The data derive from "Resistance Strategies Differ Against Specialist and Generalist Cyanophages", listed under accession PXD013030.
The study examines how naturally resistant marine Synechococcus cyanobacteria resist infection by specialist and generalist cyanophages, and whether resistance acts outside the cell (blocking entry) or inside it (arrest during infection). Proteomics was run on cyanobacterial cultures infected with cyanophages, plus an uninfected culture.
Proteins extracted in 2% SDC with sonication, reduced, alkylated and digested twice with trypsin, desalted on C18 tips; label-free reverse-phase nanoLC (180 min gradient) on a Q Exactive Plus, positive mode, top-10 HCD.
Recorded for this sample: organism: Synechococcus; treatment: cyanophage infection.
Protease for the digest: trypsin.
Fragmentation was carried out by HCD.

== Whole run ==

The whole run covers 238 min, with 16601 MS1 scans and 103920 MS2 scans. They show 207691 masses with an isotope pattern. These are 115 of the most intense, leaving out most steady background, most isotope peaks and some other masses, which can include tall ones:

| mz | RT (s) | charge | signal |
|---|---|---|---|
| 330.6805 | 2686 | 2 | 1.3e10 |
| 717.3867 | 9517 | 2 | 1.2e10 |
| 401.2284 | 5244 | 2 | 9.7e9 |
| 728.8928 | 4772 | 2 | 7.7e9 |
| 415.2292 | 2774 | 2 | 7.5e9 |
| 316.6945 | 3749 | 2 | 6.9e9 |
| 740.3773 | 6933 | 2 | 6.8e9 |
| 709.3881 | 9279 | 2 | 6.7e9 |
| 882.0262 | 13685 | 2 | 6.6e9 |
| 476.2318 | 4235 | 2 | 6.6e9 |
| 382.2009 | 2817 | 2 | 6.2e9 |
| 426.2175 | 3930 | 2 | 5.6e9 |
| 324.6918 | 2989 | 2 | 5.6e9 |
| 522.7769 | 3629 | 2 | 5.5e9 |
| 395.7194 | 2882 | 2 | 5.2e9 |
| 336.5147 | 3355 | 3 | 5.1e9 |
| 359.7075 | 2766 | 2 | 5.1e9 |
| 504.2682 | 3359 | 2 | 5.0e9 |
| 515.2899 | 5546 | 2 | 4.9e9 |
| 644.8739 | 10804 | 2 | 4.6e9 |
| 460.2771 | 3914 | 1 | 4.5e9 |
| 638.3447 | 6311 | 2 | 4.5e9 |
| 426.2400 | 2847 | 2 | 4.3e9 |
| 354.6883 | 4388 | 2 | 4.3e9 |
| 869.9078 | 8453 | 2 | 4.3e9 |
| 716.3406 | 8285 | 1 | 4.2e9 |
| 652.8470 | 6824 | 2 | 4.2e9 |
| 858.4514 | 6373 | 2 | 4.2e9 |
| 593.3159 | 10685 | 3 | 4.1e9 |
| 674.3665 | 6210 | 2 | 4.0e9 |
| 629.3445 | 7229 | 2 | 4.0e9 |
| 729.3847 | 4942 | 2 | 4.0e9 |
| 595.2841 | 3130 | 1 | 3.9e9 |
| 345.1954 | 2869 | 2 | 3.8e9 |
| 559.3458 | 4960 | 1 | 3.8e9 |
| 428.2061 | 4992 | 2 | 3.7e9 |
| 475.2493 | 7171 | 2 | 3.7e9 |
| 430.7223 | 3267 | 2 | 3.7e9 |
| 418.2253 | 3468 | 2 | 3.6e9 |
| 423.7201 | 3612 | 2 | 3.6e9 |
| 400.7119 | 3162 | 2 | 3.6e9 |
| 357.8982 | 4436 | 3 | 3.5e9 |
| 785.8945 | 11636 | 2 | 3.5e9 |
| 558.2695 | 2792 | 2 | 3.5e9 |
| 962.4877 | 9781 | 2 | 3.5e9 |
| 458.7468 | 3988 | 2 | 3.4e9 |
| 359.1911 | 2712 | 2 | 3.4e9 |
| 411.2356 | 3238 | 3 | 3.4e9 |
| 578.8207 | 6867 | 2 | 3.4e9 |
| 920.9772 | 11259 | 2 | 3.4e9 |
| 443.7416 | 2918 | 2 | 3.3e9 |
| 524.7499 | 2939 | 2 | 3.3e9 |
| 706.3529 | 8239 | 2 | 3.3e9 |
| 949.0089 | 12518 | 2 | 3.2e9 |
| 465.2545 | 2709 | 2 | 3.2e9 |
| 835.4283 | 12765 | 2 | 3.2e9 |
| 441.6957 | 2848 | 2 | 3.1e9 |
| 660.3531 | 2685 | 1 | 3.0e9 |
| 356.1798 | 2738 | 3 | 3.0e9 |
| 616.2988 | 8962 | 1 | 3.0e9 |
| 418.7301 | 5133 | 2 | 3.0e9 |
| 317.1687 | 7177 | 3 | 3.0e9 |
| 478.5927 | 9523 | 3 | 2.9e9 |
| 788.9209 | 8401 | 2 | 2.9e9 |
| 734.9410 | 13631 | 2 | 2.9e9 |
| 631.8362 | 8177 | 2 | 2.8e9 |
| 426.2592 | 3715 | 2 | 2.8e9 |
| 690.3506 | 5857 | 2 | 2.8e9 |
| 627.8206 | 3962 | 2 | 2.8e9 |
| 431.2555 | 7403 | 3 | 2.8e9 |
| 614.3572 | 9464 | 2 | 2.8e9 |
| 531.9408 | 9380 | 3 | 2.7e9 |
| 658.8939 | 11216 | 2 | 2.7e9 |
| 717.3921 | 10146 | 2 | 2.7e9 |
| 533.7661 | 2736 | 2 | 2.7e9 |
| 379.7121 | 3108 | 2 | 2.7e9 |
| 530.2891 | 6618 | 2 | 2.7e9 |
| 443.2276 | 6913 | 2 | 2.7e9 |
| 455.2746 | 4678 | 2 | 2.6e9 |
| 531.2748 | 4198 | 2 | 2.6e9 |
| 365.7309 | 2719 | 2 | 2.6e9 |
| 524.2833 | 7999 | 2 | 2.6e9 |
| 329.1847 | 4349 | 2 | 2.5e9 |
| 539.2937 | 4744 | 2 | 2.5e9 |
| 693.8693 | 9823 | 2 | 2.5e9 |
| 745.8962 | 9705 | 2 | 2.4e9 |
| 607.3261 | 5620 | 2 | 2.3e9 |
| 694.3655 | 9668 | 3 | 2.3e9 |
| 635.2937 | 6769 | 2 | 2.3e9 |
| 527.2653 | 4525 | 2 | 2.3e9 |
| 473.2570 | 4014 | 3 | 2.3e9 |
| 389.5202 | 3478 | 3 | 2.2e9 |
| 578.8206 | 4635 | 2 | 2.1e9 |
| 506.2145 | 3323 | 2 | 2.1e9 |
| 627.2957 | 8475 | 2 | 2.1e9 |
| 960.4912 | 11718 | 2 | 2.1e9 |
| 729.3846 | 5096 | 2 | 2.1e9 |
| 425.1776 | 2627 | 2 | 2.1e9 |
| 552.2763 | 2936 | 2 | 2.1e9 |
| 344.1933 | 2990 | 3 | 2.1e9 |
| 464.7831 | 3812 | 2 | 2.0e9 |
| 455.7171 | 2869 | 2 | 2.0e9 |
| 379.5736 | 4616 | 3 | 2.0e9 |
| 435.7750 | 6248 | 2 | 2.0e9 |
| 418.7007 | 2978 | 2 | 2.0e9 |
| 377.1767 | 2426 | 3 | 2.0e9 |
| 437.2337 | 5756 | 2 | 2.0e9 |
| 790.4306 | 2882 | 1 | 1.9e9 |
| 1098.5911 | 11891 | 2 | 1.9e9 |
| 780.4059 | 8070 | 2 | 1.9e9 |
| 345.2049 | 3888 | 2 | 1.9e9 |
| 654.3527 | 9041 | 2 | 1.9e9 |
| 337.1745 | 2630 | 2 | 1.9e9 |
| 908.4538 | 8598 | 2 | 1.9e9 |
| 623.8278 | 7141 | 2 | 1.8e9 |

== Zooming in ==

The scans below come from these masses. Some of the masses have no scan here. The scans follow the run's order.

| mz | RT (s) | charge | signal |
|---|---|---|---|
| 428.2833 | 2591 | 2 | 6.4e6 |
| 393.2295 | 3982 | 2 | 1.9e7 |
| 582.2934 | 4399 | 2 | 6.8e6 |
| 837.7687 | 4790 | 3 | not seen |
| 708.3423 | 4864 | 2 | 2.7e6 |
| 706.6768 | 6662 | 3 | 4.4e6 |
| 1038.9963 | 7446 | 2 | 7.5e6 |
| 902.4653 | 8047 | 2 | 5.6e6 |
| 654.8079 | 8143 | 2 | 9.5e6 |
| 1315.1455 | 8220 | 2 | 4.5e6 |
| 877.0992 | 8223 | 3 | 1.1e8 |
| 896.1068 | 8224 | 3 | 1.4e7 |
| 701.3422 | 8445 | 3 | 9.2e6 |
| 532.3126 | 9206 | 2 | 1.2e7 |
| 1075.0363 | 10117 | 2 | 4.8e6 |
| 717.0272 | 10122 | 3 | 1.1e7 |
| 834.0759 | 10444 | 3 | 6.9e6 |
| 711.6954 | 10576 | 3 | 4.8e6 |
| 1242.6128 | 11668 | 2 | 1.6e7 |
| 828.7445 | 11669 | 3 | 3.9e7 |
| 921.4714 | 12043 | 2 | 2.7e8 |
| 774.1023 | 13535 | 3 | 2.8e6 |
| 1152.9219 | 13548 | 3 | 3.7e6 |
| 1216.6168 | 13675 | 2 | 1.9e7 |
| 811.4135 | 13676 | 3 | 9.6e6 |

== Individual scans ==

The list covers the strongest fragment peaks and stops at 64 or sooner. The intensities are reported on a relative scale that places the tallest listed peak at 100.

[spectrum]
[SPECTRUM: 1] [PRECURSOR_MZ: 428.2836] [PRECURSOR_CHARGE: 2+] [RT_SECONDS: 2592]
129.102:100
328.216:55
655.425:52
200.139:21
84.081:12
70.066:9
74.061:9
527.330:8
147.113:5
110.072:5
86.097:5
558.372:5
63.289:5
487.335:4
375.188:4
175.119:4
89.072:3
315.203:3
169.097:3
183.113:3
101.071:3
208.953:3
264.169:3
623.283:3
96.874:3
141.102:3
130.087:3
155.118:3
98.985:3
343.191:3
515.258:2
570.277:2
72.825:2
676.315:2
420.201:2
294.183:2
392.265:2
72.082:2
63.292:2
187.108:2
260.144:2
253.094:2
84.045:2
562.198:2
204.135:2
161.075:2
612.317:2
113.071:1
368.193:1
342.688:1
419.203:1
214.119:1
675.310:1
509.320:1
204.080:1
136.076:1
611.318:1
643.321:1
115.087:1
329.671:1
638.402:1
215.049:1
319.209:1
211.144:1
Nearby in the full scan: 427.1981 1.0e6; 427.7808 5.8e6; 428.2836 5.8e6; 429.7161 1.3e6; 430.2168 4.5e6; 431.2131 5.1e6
Sequences that fit:
  AKPAALRK picked at isotope +1 | confident
Assignments: 147.113 -> y1; 487.335 -> y4; 558.372 -> y5; 655.425 -> y6; 328.216 -> y6^2+; 392.265 -> y7^2+; 200.139 -> b2; 129.102 -> y1-18; 130.087 -> y1-17; 638.402 -> y6-17; 183.113 -> b2-17; 141.102 -> internal PA-28; 169.097 -> internal PA; 509.320 -> internal PAALR; 70.066 -> imm(P); 84.081 -> imm(K-17); 86.097 -> imm(L/I)

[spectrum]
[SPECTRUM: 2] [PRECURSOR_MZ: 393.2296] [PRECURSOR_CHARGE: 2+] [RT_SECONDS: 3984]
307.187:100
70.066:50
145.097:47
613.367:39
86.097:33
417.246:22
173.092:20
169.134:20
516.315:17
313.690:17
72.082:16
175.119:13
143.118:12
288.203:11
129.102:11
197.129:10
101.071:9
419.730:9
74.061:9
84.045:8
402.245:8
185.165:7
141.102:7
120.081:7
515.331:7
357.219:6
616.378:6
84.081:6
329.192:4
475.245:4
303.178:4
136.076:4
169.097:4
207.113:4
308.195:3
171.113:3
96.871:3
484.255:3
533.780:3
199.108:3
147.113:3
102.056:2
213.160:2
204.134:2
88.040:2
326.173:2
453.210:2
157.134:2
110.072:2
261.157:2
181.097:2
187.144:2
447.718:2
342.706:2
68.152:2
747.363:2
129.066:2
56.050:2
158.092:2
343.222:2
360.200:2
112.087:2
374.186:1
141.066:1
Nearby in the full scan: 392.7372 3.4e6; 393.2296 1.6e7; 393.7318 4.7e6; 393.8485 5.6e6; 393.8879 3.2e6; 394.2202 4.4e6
Sequences that fit:
  TAPVEIR | confident
Assignments: 175.119 -> y1; 288.203 -> y2; 417.246 -> y3; 516.315 -> y4; 613.367 -> y5; 307.187 -> y5^2+; 342.706 -> y6^2+; 173.092 -> b2; 158.092 -> y1-17; 74.061 -> a1; 145.097 -> a2; 141.102 -> internal AP-28; 169.097 -> internal AP; 169.134 -> internal PV-28; 197.129 -> internal PV; 326.173 -> internal PVE; 70.066 -> imm(P); 72.082 -> imm(V); 84.045 -> imm(E-18); 86.097 -> imm(L/I); 102.056 -> imm(E); 112.087 -> imm(R-17)

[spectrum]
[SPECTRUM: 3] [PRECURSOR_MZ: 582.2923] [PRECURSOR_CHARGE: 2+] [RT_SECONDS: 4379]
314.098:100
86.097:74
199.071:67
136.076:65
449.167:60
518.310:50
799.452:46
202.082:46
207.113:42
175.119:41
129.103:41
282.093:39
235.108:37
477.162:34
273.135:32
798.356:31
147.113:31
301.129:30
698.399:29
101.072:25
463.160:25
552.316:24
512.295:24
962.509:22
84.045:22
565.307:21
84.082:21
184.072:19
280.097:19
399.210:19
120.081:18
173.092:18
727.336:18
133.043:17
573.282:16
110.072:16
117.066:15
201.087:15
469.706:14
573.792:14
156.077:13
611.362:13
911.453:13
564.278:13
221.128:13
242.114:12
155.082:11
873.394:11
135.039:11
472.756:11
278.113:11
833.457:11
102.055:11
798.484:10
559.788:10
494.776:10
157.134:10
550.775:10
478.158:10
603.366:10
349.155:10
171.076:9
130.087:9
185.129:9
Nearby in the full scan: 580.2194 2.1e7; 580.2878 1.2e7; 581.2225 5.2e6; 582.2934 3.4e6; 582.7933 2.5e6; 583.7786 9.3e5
Sequences that fit:
  (+57.02)-SGYTSVISHR | tentative
Assignments: 175.119 -> y1; 399.210 -> y3; 512.295 -> y4; 611.362 -> y5; 698.399 -> y6; 799.452 -> y7; 962.509 -> y8; 202.082 -> b2; 472.756 -> y8-18^2+; 184.072 -> b2-18; 117.066 -> a1; 86.097 -> imm(L/I); 110.072 -> imm(H); 136.076 -> imm(Y)

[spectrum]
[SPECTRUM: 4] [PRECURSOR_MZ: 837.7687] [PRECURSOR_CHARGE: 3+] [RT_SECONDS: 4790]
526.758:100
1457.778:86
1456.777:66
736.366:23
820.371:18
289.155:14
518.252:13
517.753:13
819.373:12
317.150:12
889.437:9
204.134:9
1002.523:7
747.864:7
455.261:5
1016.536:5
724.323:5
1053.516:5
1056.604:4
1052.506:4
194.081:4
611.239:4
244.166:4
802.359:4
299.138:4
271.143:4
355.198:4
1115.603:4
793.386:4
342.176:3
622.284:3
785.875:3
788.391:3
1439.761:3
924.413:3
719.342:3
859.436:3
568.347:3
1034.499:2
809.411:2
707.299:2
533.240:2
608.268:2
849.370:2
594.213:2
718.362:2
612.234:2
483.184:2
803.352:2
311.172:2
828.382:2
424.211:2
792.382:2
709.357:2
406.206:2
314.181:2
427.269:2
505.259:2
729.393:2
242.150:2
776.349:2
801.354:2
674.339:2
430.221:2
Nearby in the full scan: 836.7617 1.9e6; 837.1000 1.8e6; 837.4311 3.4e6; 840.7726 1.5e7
Sequences that fit: none found

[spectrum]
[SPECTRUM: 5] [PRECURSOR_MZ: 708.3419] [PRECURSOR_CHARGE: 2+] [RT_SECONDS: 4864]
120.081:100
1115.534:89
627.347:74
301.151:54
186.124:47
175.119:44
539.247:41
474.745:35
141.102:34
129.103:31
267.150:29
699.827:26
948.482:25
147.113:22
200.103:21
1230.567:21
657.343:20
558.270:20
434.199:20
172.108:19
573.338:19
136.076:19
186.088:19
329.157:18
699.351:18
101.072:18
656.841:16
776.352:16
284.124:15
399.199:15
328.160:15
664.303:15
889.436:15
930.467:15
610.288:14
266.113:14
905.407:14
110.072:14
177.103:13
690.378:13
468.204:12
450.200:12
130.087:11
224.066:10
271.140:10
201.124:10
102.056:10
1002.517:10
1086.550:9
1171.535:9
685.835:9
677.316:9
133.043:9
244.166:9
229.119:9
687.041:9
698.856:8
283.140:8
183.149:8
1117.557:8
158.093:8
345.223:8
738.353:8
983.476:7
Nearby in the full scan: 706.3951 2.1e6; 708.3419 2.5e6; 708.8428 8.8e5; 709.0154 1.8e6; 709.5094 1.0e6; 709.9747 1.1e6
Sequences that fit:
  K(+57.02)DPLEQVDSGDR | tentative
  (+57.02)-KDPLEQVDSGDR | doubtful
Assignments under the best match: 175.119 -> y1; 434.199 -> y4; 776.352 -> y7; 905.407 -> y8; 1115.534 -> y10; 558.270 -> y10^2+; 1230.567 -> y11; 301.151 -> b2; 158.093 -> y1-17; 329.157 -> y3-18; 283.140 -> b2-18; 284.124 -> b2-17; 699.827 -> p-17^2+; 101.072 -> imm(Q); 102.056 -> imm(E)

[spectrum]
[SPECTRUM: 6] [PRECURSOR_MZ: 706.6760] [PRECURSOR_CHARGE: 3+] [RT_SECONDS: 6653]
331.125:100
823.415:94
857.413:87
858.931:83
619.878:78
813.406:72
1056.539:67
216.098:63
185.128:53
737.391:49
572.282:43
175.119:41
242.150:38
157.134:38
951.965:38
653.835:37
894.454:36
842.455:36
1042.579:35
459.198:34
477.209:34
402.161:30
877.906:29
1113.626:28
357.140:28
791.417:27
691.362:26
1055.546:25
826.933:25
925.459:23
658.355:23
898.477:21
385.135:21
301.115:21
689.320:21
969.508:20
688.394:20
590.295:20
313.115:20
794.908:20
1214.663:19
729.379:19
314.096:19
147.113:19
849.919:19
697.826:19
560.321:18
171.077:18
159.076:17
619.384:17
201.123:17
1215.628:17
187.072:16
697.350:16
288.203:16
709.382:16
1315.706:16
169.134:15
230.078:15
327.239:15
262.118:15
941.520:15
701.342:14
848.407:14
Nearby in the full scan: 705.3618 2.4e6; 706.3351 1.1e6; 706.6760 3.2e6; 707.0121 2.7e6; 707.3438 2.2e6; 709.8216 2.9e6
Sequences that fit:
  TNDAAGDGTTTATVLAH(+57.02)AM(+15.99)VK | leaning
Assignments: 147.113 -> y1; 729.379 -> y6; 842.455 -> y7; 941.520 -> y8; 1042.579 -> y9; 1214.663 -> y11; 1315.706 -> y12; 658.355 -> y12^2+; 737.391 -> y14^2+; 794.908 -> y15^2+; 823.415 -> y16^2+; 858.931 -> y17^2+; 894.454 -> y18^2+; 951.965 -> y19^2+; 216.098 -> b2; 331.125 -> b3; 402.161 -> b4; 791.417 -> y16-64^2+; 826.933 -> y17-64^2+; 849.919 -> y17-18^2+; 313.115 -> b3-18; 314.096 -> b3-17; 385.135 -> b4-17; 230.078 -> internal GDG; 301.115 -> internal NDA

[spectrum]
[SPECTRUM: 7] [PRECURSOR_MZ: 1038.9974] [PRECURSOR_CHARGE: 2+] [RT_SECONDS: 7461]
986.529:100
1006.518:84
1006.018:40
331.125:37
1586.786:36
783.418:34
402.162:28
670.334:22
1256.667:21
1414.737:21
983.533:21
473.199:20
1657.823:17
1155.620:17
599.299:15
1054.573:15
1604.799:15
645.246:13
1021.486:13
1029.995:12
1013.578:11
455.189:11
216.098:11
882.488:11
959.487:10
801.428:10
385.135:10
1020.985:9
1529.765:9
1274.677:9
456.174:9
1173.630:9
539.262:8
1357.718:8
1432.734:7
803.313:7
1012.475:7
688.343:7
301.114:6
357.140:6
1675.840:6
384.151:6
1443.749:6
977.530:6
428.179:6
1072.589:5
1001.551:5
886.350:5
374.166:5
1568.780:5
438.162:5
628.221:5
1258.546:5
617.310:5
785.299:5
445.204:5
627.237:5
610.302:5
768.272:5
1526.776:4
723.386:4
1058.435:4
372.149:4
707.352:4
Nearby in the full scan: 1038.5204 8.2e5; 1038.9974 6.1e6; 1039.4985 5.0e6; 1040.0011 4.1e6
Sequences that fit:
  TNDAAGDGTTTATVLAHAM(+31.99)VK | fairly confident
Assignments: 617.310 -> y5; 688.343 -> y6; 801.428 -> y7; 1001.551 -> y9; 1072.589 -> y10; 1173.630 -> y11; 1274.677 -> y12; 1432.734 -> y14; 1604.799 -> y16; 1675.840 -> y17; 216.098 -> b2; 331.125 -> b3; 402.162 -> b4; 473.199 -> b5; 645.246 -> b7; 803.313 -> b9; 983.533 -> y9-18; 1054.573 -> y10-18; 1155.620 -> y11-18; 1256.667 -> y12-18; 1357.718 -> y13-18; 1414.737 -> y14-18; 1529.765 -> y15-18; 1586.786 -> y16-18; 1657.823 -> y17-18; 384.151 -> b4-18; 385.135 -> b4-17; 455.189 -> b5-18; 456.174 -> b5-17; 627.237 -> b7-18; 628.221 -> b7-17; 785.299 -> b9-18; 886.350 -> b10-18; 1058.435 -> b12-18; 1258.546 -> b14-18; 374.166 -> a4; 445.204 -> a5; 1029.995 -> p-18^2+; 301.114 -> internal NDA; 372.149 -> internal NDAA

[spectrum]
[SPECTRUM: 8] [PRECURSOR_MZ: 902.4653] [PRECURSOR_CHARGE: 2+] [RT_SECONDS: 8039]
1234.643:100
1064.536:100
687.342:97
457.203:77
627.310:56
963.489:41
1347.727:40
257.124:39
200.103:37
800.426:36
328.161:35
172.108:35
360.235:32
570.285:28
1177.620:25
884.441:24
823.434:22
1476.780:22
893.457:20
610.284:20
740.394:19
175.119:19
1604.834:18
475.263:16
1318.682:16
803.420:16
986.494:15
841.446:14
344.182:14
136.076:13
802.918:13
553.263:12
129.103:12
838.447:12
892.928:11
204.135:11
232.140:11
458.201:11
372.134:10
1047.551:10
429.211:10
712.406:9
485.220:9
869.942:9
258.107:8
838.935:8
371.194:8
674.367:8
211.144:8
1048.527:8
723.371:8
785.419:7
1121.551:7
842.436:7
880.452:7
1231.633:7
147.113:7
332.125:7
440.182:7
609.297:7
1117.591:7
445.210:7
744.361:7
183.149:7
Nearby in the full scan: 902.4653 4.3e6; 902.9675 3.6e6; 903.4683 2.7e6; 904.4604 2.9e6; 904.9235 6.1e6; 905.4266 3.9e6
Sequences that fit:
  (+57.02)-AAGAELGITYLPDDKGR | tentative
Assignments: 175.119 -> y1; 232.140 -> y2; 360.235 -> y3; 475.263 -> y4; 687.342 -> y6; 800.426 -> y7; 963.489 -> y8; 1064.536 -> y9; 1177.620 -> y10; 1234.643 -> y11; 1347.727 -> y12; 674.367 -> y12^2+; 1476.780 -> y13; 1604.834 -> y15; 802.918 -> y15^2+; 200.103 -> b2; 257.124 -> b3; 328.161 -> b4; 457.203 -> b5; 570.285 -> b6; 627.310 -> b7; 740.394 -> b8; 841.446 -> b9; 1117.591 -> b11; 609.297 -> b7-18; 823.434 -> b9-18; 986.494 -> b10-18; 172.108 -> a2; 429.211 -> a5; 893.457 -> p-18^2+; 183.149 -> internal LP-28; 211.144 -> internal LP; 258.107 -> internal GAE; 371.194 -> internal GAEL; 136.076 -> imm(Y); 803.420 -> y15^2+ iso1

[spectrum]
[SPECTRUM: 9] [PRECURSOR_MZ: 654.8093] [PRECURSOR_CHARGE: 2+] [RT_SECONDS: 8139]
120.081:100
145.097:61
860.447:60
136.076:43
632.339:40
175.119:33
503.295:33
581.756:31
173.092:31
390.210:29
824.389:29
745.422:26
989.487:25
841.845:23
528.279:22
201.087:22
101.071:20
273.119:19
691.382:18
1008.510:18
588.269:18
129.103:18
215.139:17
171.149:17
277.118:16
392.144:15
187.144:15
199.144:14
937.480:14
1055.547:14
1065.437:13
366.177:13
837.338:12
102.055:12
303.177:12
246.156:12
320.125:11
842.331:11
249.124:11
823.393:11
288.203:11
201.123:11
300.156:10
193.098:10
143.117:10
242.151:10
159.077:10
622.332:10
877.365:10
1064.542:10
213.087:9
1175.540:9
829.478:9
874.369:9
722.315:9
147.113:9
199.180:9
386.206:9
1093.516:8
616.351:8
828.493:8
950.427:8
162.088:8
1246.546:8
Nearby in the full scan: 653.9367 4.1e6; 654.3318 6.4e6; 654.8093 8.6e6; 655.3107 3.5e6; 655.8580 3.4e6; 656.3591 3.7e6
Sequences that fit:
  GDFEDLELSQR | confident
Assignments: 175.119 -> y1; 303.177 -> y2; 390.210 -> y3; 503.295 -> y4; 632.339 -> y5; 745.422 -> y6; 860.447 -> y7; 989.487 -> y8; 320.125 -> b3; 392.144 -> internal DFE; 101.071 -> imm(Q); 102.055 -> imm(E); 120.081 -> imm(F)

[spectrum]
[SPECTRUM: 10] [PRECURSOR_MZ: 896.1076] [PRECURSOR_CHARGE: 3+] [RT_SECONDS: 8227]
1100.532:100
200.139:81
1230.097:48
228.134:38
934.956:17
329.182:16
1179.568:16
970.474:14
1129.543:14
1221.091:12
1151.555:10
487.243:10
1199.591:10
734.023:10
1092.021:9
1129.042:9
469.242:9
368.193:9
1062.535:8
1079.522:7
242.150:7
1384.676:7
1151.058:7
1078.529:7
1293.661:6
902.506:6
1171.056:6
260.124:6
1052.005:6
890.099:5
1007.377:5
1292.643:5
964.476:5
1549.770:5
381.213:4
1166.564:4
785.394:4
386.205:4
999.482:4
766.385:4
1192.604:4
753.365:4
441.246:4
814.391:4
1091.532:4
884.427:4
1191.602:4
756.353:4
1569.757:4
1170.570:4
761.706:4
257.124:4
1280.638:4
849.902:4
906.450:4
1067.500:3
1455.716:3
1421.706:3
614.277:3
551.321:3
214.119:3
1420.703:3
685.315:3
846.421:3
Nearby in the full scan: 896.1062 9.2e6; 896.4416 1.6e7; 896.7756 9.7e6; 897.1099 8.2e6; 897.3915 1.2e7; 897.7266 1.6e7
Sequences that fit:
  (+57.02)-AVTGTPYAGLENAGQHC(+57.02)GTSAVQAIR | leaning
Assignments: 902.506 -> y9; 1062.535 -> y10; 1199.591 -> y11; 1384.676 -> y13; 1455.716 -> y14; 1569.757 -> y15; 849.902 -> y16^2+; 906.450 -> y17^2+; 934.956 -> y18^2+; 970.474 -> y19^2+; 1052.005 -> y20^2+; 1100.532 -> y21^2+; 1151.058 -> y22^2+; 1179.568 -> y23^2+; 1230.097 -> y24^2+; 228.134 -> b2; 329.182 -> b3; 386.205 -> b4; 1091.532 -> y21-18^2+; 1092.021 -> y21-17^2+; 1170.570 -> y23-18^2+; 1171.056 -> y23-17^2+; 1221.091 -> y24-18^2+; 368.193 -> b4-18; 469.242 -> b5-18; 200.139 -> a2; 890.099 -> p-18^3+; 242.150 -> internal AGL; 257.124 -> internal AGQ; 260.124 -> internal TGT; 1151.555 -> y22^2+ iso1

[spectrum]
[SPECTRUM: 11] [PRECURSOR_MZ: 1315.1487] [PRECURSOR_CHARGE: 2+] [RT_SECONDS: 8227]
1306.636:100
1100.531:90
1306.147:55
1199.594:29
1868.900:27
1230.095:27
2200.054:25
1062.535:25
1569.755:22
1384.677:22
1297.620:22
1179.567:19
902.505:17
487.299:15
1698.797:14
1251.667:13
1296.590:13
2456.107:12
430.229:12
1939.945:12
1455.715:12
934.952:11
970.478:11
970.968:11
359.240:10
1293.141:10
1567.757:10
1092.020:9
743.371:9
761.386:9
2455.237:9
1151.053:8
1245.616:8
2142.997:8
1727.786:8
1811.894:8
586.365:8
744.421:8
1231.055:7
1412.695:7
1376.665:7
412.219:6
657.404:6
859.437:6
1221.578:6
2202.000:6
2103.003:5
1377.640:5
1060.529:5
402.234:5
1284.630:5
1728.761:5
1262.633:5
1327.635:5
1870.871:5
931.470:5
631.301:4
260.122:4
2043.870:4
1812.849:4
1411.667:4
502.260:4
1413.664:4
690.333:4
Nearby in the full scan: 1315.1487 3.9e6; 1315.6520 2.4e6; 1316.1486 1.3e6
Sequences that fit:
  AVTGTPYAGLENAGQHC(+57.02)GTSAVQAIR | confident
Assignments: 359.240 -> y3; 487.299 -> y4; 586.365 -> y5; 657.404 -> y6; 902.505 -> y9; 1062.535 -> y10; 1199.594 -> y11; 1384.677 -> y13; 1455.715 -> y14; 1569.755 -> y15; 1698.797 -> y16; 1811.894 -> y17; 1868.900 -> y18; 934.952 -> y18^2+; 1939.945 -> y19; 970.478 -> y19^2+; 2103.003 -> y20; 2200.054 -> y21; 1100.531 -> y21^2+; 1151.053 -> y22^2+; 1179.567 -> y23^2+; 1230.095 -> y24^2+; 430.229 -> b5; 761.386 -> b8; 1060.529 -> b11; 1245.616 -> b13; 1567.757 -> b16; 1727.786 -> b17; 2142.997 -> b22; 1092.020 -> y21-17^2+; 1221.578 -> y24-17^2+; 412.219 -> b5-18; 743.371 -> b8-18; 1284.630 -> b14-18; 1412.695 -> b15-18; 1413.664 -> b15-17; 402.234 -> a5; 1306.147 -> p-18^2+; 1306.636 -> p-17^2+; 260.122 -> internal TGT

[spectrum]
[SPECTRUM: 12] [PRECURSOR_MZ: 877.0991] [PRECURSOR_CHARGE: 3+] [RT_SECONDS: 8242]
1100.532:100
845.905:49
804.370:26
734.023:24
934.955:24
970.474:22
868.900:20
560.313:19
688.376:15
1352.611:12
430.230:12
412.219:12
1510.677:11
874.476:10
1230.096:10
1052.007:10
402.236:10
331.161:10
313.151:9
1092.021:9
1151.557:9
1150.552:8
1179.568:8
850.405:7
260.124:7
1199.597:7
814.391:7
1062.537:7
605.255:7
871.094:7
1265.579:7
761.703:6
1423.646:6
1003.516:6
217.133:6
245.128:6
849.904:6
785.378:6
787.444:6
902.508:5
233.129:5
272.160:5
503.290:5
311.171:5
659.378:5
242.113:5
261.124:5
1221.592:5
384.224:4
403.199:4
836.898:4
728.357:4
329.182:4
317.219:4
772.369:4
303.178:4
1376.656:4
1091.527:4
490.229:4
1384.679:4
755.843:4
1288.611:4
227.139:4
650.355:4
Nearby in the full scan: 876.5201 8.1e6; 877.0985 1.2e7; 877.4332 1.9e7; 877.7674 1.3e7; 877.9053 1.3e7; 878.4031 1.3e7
Same neutral mass as scan 11, at another charge and at about the same time. Recurring here: scan 11's y10, y11, y13, y18^2+, y19^2+, y21^2+, y23^2+ and y24^2+.
Sequences that fit:
  AVTGTPYAGLENAGQHC(+57.02)GTSAVQAIR | confident
Assignments: 902.508 -> y9; 1062.537 -> y10; 1199.597 -> y11; 1384.679 -> y13; 728.357 -> y14^2+; 785.378 -> y15^2+; 849.904 -> y16^2+; 934.955 -> y18^2+; 970.474 -> y19^2+; 1052.007 -> y20^2+; 1100.532 -> y21^2+; 1179.568 -> y23^2+; 1230.096 -> y24^2+; 272.160 -> b3; 329.182 -> b4; 430.230 -> b5; 1091.527 -> y21-18^2+; 1092.021 -> y21-17^2+; 311.171 -> b4-18; 412.219 -> b5-18; 402.236 -> a5; 871.094 -> p-18^3+; 233.129 -> internal PY-28; 242.113 -> internal TGT-18; 260.124 -> internal TGT; 261.124 -> internal PY; 850.405 -> y16^2+ iso1
Probable second peptide in the scan: FPSASDM(+15.99)ESVQGSIQR (2+), giving 245.128 -> b2; 303.178 -> y2; 403.199 -> b4; 490.229 -> b5; 503.290 -> y4; 560.313 -> y5; 605.255 -> b6; 688.376 -> y6; 787.444 -> y7; 874.476 -> y8; 1003.516 -> y9; 1150.552 -> y10; 1265.579 -> y11; 1352.611 -> y12; 1423.646 -> y13; 1510.677 -> y14

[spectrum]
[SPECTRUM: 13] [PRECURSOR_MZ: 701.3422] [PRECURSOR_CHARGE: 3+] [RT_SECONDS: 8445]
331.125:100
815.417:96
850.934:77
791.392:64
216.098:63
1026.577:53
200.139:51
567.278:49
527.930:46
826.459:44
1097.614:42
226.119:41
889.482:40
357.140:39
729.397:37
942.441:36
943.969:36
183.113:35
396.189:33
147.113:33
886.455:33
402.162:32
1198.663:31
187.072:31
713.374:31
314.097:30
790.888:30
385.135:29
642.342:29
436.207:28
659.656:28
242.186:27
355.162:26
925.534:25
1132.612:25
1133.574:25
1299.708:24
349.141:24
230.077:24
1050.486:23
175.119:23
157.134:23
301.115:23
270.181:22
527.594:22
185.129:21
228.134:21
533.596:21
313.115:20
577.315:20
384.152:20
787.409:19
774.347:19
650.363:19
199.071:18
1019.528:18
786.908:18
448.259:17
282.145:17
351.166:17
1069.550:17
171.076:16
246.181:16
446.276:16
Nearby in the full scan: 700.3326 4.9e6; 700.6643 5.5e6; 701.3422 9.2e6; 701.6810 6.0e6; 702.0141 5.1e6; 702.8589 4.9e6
Compared with scan 7, this peptide measures about 25.02 Da heavier. The peaks in common include scan 7's b2, b3 and b4. Moved by the same mass: scan 7's y5 to 642.342, y6 to 713.374, y7 to 826.459, y9 to 1026.577, y10 to 1097.614.
Sequences that fit:
  TNDAAGDGTTTATVLAH(+57.02)AMVK | fairly confident
Assignments: 147.113 -> y1; 246.181 -> y2; 448.259 -> y4; 642.342 -> y5; 713.374 -> y6; 826.459 -> y7; 925.534 -> y8; 1026.577 -> y9; 1097.614 -> y10; 1198.663 -> y11; 1299.708 -> y12; 650.363 -> y12^2+; 729.397 -> y14^2+; 786.908 -> y15^2+; 815.417 -> y16^2+; 850.934 -> y17^2+; 886.455 -> y18^2+; 943.969 -> y19^2+; 216.098 -> b2; 331.125 -> b3; 402.162 -> b4; 199.071 -> b2-17; 313.115 -> b3-18; 314.097 -> b3-17; 384.152 -> b4-18; 385.135 -> b4-17; 157.134 -> internal LA-28; 185.129 -> internal LA; 187.072 -> internal DA; 230.077 -> internal ND; 301.115 -> internal NDA; 787.409 -> y15^2+ iso1

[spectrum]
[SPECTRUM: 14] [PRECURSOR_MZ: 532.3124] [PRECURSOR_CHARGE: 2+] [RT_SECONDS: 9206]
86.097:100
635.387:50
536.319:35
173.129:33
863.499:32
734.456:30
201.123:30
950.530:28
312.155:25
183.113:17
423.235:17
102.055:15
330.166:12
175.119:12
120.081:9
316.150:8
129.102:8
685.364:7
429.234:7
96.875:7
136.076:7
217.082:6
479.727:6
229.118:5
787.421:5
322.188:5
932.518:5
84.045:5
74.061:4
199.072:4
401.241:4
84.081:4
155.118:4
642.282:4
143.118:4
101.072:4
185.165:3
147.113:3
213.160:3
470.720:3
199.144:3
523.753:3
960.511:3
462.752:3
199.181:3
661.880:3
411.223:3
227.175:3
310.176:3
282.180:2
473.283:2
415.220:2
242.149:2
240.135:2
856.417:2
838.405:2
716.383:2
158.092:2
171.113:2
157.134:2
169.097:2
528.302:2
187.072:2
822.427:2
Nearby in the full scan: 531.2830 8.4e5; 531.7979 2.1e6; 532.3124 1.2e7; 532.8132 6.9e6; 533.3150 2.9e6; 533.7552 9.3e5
Sequences that fit:
  LSEVVLTFR | confident
Assignments: 175.119 -> y1; 322.188 -> y2; 423.235 -> y3; 536.319 -> y4; 635.387 -> y5; 734.456 -> y6; 863.499 -> y7; 950.530 -> y8; 201.123 -> b2; 330.166 -> b3; 429.234 -> b4; 528.302 -> b5; 158.092 -> y1-17; 932.518 -> y8-18; 183.113 -> b2-18; 312.155 -> b3-18; 411.223 -> b4-18; 173.129 -> a2; 401.241 -> a4; 185.165 -> internal VL-28; 199.072 -> internal SE-18; 199.144 -> internal VV; 213.160 -> internal VL; 217.082 -> internal SE; 229.118 -> internal EV; 316.150 -> internal SEV; 415.220 -> internal SEVV; 74.061 -> imm(T); 84.045 -> imm(E-18); 86.097 -> imm(L/I); 102.055 -> imm(E); 120.081 -> imm(F)

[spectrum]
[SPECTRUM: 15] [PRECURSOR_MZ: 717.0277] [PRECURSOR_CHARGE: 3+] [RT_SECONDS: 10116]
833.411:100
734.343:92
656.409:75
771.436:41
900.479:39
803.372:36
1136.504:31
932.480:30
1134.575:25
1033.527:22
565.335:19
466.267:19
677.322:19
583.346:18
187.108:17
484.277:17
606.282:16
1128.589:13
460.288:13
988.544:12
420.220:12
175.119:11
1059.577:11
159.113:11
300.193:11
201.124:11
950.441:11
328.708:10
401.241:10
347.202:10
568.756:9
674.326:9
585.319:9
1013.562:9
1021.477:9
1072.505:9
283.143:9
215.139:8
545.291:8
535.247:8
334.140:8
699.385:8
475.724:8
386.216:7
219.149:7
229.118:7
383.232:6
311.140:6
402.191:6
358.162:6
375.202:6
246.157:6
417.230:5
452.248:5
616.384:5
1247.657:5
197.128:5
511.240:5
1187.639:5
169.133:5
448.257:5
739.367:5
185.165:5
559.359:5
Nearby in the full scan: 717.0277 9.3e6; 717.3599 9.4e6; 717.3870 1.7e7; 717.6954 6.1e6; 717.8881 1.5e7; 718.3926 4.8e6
Sequences that fit:
  RM(+15.99)IQEEFADLEDPVLTAR | confident
Assignments: 175.119 -> y1; 246.157 -> y2; 347.202 -> y3; 460.288 -> y4; 559.359 -> y5; 656.409 -> y6; 328.708 -> y6^2+; 771.436 -> y7; 900.479 -> y8; 1013.562 -> y9; 1128.589 -> y10; 417.230 -> b3; 545.291 -> b4; 674.326 -> b5; 803.372 -> b6; 402.191 -> b6^2+; 950.441 -> b7; 475.724 -> b7^2+; 1021.477 -> b8; 511.240 -> b8^2+; 1136.504 -> b9; 568.756 -> b9^2+; 1072.505 -> b9-64; 334.140 -> internal FAD; 358.162 -> internal DLE
Probable second peptide in the scan: FVQAGSEVSALLGR (2+), giving 375.202 -> b3; 988.544 -> y10; 1059.577 -> y11; 1187.639 -> y12

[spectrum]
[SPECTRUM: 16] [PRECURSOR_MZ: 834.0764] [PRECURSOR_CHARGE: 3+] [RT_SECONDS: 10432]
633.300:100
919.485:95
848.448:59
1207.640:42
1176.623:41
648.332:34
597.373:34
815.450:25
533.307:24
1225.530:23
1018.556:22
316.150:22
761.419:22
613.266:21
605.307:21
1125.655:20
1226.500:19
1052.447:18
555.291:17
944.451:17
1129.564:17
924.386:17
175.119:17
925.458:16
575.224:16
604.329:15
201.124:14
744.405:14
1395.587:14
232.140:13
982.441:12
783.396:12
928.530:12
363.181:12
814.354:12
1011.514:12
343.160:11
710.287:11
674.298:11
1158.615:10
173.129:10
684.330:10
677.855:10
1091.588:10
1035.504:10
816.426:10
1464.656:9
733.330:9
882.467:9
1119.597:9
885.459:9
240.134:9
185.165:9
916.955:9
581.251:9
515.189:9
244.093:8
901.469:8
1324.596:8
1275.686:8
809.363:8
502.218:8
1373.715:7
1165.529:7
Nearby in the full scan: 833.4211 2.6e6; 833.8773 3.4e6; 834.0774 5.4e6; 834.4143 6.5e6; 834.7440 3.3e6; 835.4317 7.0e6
Sequences that fit:
  RPESYW(+15.99)FNEVGTVASIDTSGIR | leaning
Assignments: 175.119 -> y1; 533.307 -> y5; 648.332 -> y6; 761.419 -> y7; 848.448 -> y8; 919.485 -> y9; 1018.556 -> y10; 1119.597 -> y11; 1176.623 -> y12; 1275.686 -> y13; 633.300 -> b5; 982.441 -> b7; 1225.530 -> b9; 613.266 -> b9^2+; 1324.596 -> b10; 901.469 -> y9-18; 1158.615 -> y12-18; 925.458 -> y17-18^2+; 1464.656 -> b12-18; 733.330 -> b12-17^2+; 605.307 -> a5; 173.129 -> internal TV-28; 201.124 -> internal TV; 244.093 -> internal NE; 316.150 -> internal SID; 343.160 -> internal NEV

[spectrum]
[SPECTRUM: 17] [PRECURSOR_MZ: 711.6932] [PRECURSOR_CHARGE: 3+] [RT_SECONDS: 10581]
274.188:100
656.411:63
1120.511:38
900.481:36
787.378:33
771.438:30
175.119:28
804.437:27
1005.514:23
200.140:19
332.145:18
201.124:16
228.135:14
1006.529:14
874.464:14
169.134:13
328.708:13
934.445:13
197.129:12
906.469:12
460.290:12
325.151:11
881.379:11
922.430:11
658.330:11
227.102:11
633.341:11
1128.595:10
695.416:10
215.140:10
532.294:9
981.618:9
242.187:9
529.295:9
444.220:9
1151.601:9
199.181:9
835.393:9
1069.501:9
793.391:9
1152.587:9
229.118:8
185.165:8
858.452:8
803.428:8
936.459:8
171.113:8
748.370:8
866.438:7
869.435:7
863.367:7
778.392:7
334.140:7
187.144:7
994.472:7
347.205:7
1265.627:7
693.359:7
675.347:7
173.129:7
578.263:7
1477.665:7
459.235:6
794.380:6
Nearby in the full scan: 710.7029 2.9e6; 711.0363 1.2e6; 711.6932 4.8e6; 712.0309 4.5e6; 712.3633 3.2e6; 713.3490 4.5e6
Against scan 15, the neutral mass is about 16.00 Da lighter. Shared peaks include that scan's y1, y3, y4, y6, y6^2+, y7, y8 and y10. Shifted by that mass: that scan's b4 to 529.295, b5 to 658.330, b6 to 787.378, b7 to 934.445, b9 to 1120.511.
Sequences that fit:
  RMIQEEFADLEDPVLTAR | confident
Assignments: 175.119 -> y1; 347.205 -> y3; 460.290 -> y4; 656.411 -> y6; 328.708 -> y6^2+; 771.438 -> y7; 900.481 -> y8; 1128.595 -> y10; 529.295 -> b4; 658.330 -> b5; 787.378 -> b6; 934.445 -> b7; 1120.511 -> b9; 1477.665 -> b12; 794.380 -> y14-17^2+; 334.140 -> internal FAD

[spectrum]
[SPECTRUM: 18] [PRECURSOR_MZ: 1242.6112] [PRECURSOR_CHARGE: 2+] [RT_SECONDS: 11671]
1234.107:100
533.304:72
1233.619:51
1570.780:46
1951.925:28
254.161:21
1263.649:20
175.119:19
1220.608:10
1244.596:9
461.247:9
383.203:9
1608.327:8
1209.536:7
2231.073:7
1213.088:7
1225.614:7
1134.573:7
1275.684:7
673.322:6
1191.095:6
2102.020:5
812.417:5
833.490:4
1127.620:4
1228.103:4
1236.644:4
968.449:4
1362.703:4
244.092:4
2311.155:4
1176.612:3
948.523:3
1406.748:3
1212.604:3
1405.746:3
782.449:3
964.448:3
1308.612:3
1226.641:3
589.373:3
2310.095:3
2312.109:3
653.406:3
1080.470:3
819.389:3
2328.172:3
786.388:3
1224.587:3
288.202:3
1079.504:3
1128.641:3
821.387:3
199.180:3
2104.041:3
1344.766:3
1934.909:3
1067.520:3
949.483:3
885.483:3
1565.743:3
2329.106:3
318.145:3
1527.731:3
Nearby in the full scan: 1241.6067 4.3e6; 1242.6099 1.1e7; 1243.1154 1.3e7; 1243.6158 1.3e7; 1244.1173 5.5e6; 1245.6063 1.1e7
Sequences that fit:
  RPESYWFNEVGTVASIDTSGIR | fairly confident
Assignments: 175.119 -> y1; 288.202 -> y2; 533.304 -> y5; 1176.612 -> y12; 1275.684 -> y13; 2102.020 -> y19; 2231.073 -> y20; 254.161 -> b2; 383.203 -> b3; 819.389 -> b6; 1080.470 -> b8; 1209.536 -> b9; 1308.612 -> b10; 1565.743 -> b13; 1951.925 -> b17; 2310.095 -> b21; 1934.909 -> b17-17; 1233.619 -> p-18^2+; 1234.107 -> p-17^2+; 244.092 -> internal NE

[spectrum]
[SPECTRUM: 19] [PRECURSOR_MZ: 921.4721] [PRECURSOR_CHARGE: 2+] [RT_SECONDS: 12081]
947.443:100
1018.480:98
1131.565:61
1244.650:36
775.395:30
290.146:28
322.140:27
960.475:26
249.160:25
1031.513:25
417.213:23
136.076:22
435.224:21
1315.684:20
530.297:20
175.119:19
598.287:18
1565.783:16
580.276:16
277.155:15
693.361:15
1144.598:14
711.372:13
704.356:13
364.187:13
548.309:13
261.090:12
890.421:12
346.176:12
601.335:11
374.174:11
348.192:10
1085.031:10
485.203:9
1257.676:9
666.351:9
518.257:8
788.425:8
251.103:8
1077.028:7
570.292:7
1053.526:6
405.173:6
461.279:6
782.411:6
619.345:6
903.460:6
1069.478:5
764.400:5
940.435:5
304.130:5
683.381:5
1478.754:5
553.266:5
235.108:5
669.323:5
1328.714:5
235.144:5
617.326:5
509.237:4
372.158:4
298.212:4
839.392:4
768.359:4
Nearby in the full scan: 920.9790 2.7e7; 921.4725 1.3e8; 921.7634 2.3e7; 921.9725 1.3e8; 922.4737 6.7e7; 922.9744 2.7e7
Sequences that fit:
  YISYALLAGDASVLDDR | confident
Assignments: 175.119 -> y1; 290.146 -> y2; 405.173 -> y3; 518.257 -> y4; 617.326 -> y5; 704.356 -> y6; 775.395 -> y7; 890.421 -> y8; 947.443 -> y9; 1018.480 -> y10; 1131.565 -> y11; 1244.650 -> y12; 1315.684 -> y13; 1478.754 -> y14; 1565.783 -> y15; 277.155 -> b2; 364.187 -> b3; 598.287 -> b5; 711.372 -> b6; 346.176 -> b3-18; 509.237 -> b4-18; 580.276 -> b5-18; 693.361 -> b6-18; 249.160 -> a2; 570.292 -> a5; 683.381 -> a6; 235.108 -> internal YA; 251.103 -> internal SY; 298.212 -> internal ALL; 304.130 -> internal SYA-18; 322.140 -> internal SYA; 348.192 -> internal YAL; 435.224 -> internal ISYA; 461.279 -> internal YALL; 136.076 -> imm(Y)

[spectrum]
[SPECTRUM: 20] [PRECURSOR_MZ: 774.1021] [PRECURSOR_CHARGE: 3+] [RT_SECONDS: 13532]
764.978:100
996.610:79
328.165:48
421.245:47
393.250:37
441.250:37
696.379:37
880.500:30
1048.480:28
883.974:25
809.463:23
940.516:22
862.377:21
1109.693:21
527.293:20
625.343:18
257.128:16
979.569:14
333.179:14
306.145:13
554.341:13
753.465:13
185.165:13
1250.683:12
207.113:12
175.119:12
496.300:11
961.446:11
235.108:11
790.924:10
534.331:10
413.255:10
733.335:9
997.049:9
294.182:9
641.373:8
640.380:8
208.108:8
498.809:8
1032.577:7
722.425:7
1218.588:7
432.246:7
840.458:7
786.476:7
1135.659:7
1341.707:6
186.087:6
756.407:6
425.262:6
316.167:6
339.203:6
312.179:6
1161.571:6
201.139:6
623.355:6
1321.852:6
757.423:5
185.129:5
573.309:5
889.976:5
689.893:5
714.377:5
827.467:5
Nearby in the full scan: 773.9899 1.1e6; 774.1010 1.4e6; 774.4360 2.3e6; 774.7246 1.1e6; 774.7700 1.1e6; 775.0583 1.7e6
Sequences that fit:
  ASWDVLLQPSLAGQVILPASPR picked at isotope +2 | tentative
Assignments: 175.119 -> y1; 527.293 -> y5; 640.380 -> y6; 753.465 -> y7; 207.113 -> y4-17^2+; 623.355 -> y6-17; 312.179 -> y6-17^2+

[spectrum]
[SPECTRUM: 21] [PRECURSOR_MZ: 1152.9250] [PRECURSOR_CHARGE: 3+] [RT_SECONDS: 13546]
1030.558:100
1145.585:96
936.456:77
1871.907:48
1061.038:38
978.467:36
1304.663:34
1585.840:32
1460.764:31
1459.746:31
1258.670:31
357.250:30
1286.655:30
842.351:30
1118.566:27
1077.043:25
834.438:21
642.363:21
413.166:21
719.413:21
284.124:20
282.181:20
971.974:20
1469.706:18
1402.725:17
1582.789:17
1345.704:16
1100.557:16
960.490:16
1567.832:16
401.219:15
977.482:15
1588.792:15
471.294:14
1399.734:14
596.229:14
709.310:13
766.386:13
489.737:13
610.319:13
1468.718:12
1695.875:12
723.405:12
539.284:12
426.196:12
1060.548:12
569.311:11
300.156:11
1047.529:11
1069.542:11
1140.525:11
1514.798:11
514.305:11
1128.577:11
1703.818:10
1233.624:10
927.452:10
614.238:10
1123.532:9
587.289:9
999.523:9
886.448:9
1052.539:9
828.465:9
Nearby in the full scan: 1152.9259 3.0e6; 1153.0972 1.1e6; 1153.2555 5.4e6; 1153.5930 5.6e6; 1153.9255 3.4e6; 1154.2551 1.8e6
Sequences that fit:
  SVPGFVLQGGGFSAPLAPADEGGSIDPVDTFNPIK | fairly confident
Assignments: 357.250 -> y3; 471.294 -> y4; 719.413 -> y6; 834.438 -> y7; 1030.558 -> y9; 1145.585 -> y10; 1258.670 -> y11; 1345.704 -> y12; 1402.725 -> y13; 1459.746 -> y14; 1588.792 -> y15; 1703.818 -> y16; 1871.907 -> y18; 936.456 -> y18^2+; 971.974 -> y19^2+; 1077.043 -> y21^2+; 828.465 -> b8; 999.523 -> b11; 1233.624 -> b13; 1304.663 -> b14; 1514.798 -> b16; 1585.840 -> b17; 927.452 -> y18-18^2+; 569.311 -> b6-18; 1128.577 -> b12-18; 1567.832 -> b17-18; 282.181 -> internal APL; 284.124 -> internal PAD; 401.219 -> internal VPGF; 413.166 -> internal PADE; 514.305 -> internal PGFVL; 642.363 -> internal PGFVLQ

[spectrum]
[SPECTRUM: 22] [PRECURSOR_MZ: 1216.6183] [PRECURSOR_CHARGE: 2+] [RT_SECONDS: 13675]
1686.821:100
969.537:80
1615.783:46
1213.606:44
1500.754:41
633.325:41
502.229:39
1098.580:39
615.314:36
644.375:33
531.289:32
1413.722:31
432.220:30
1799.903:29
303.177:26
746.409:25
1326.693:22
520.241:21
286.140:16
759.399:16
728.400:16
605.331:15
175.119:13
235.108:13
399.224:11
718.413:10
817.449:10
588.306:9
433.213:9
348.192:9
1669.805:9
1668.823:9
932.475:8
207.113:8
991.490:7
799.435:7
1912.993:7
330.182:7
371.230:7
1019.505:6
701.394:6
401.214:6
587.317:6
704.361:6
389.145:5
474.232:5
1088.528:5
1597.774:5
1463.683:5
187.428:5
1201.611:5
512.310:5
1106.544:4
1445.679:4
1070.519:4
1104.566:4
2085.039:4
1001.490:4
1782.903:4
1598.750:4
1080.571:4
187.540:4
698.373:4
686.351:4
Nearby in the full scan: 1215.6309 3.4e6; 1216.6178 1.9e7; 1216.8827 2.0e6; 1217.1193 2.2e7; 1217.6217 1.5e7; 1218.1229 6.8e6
Sequences that fit:
  SFLGDLIADSSLDEPLDIVEQR | confident
Assignments: 175.119 -> y1; 303.177 -> y2; 432.220 -> y3; 531.289 -> y4; 644.375 -> y5; 759.399 -> y6; 969.537 -> y8; 1098.580 -> y9; 1213.606 -> y10; 1326.693 -> y11; 1413.722 -> y12; 1500.754 -> y13; 1615.783 -> y14; 1686.821 -> y15; 1799.903 -> y16; 1912.993 -> y17; 2085.039 -> y19; 235.108 -> b2; 348.192 -> b3; 520.241 -> b5; 633.325 -> b6; 746.409 -> b7; 817.449 -> b8; 932.475 -> b9; 1019.505 -> b10; 1106.544 -> b11; 1463.683 -> b14; 1080.571 -> y9-18; 1597.774 -> y14-18; 1598.750 -> y14-17; 1668.823 -> y15-18; 1669.805 -> y15-17; 330.182 -> b3-18; 502.229 -> b5-18; 615.314 -> b6-18; 728.400 -> b7-18; 799.435 -> b8-18; 1001.490 -> b10-18; 1088.528 -> b11-18; 1201.611 -> b12-18; 1445.679 -> b14-18; 207.113 -> a2; 605.331 -> a6; 718.413 -> a7; 286.140 -> internal LGD; 399.224 -> internal LGDL

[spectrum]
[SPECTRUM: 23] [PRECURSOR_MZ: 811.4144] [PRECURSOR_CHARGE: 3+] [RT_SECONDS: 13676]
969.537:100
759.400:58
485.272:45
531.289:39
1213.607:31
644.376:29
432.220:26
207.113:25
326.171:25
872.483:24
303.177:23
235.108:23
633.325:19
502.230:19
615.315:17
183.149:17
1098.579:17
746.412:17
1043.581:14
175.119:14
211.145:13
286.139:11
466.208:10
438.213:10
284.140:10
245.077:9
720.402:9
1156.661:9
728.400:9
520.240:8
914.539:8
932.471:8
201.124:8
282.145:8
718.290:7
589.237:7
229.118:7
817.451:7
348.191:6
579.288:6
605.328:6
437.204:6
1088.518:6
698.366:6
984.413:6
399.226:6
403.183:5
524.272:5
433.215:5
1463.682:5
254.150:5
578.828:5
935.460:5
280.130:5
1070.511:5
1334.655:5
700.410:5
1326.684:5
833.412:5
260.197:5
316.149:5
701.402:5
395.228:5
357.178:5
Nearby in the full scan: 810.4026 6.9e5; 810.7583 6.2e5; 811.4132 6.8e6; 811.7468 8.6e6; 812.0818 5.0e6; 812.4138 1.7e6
The same neutral mass as scan 22, at another charge and at about the same time. The peaks in common include scan 22's y3, y4, y5, y6, y8, y9, y10 and y11.
Sequences that fit:
  SFLGDLIADSSLDEPLDIVEQR | confident
Assignments: 175.119 -> y1; 303.177 -> y2; 432.220 -> y3; 531.289 -> y4; 644.376 -> y5; 759.400 -> y6; 872.483 -> y7; 969.537 -> y8; 485.272 -> y8^2+; 1098.579 -> y9; 1213.607 -> y10; 1326.684 -> y11; 235.108 -> b2; 348.191 -> b3; 520.240 -> b5; 633.325 -> b6; 746.412 -> b7; 817.451 -> b8; 932.471 -> b9; 1334.655 -> b13; 1463.682 -> b14; 698.366 -> y12-18^2+; 502.230 -> b5-18; 615.315 -> b6-18; 728.400 -> b7-18; 1088.518 -> b11-18; 207.113 -> a2; 605.328 -> a6; 183.149 -> internal PL-28; 201.124 -> internal SL; 211.145 -> internal PL; 229.118 -> internal DL; 245.077 -> internal DE; 286.139 -> internal LGD; 316.149 -> internal SLD; 326.171 -> internal PLD; 357.178 -> internal VEQ; 399.226 -> internal LGDL; 403.183 -> internal DSSL

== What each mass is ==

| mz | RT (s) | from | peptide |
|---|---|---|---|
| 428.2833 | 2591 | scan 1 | AKPAALRK picked at isotope +1 |
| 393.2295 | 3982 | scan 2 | TAPVEIR |
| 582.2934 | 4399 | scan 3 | (+57.02)-SGYTSVISHR (uncertain) |
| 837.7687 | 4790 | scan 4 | unknown |
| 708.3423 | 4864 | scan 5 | K(+57.02)DPLEQVDSGDR (site uncertain) |
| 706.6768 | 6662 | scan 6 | TNDAAGDGTTTATVLAH(+57.02)AM(+15.99)VK (uncertain) |
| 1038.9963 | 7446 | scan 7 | TNDAAGDGTTTATVLAHAM(+31.99)VK |
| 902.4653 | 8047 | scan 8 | (+57.02)-AAGAELGITYLPDDKGR (uncertain) |
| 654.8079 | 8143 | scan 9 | GDFEDLELSQR |
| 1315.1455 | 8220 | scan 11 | AVTGTPYAGLENAGQHC(+57.02)GTSAVQAIR |
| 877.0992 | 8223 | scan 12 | AVTGTPYAGLENAGQHC(+57.02)GTSAVQAIR |
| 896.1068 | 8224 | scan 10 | (+57.02)-AVTGTPYAGLENAGQHC(+57.02)GTSAVQAIR (uncertain) |
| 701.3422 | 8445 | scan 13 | TNDAAGDGTTTATVLAH(+57.02)AMVK |
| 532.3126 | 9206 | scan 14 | LSEVVLTFR |
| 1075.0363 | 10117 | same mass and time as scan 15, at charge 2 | RM(+15.99)IQEEFADLEDPVLTAR |
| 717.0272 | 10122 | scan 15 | RM(+15.99)IQEEFADLEDPVLTAR |
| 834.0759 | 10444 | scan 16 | RPESYW(+15.99)FNEVGTVASIDTSGIR (uncertain) |
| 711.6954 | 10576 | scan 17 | RMIQEEFADLEDPVLTAR |
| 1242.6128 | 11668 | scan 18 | RPESYWFNEVGTVASIDTSGIR |
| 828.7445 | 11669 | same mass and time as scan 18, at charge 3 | RPESYWFNEVGTVASIDTSGIR |
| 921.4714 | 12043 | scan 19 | YISYALLAGDASVLDDR |
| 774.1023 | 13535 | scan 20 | ASWDVLLQPSLAGQVILPASPR picked at isotope +2 (uncertain) |
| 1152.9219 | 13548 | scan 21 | SVPGFVLQGGGFSAPLAPADEGGSIDPVDTFNPIK |
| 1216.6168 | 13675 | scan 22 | SFLGDLIADSSLDEPLDIVEQR |
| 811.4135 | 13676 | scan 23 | SFLGDLIADSSLDEPLDIVEQR |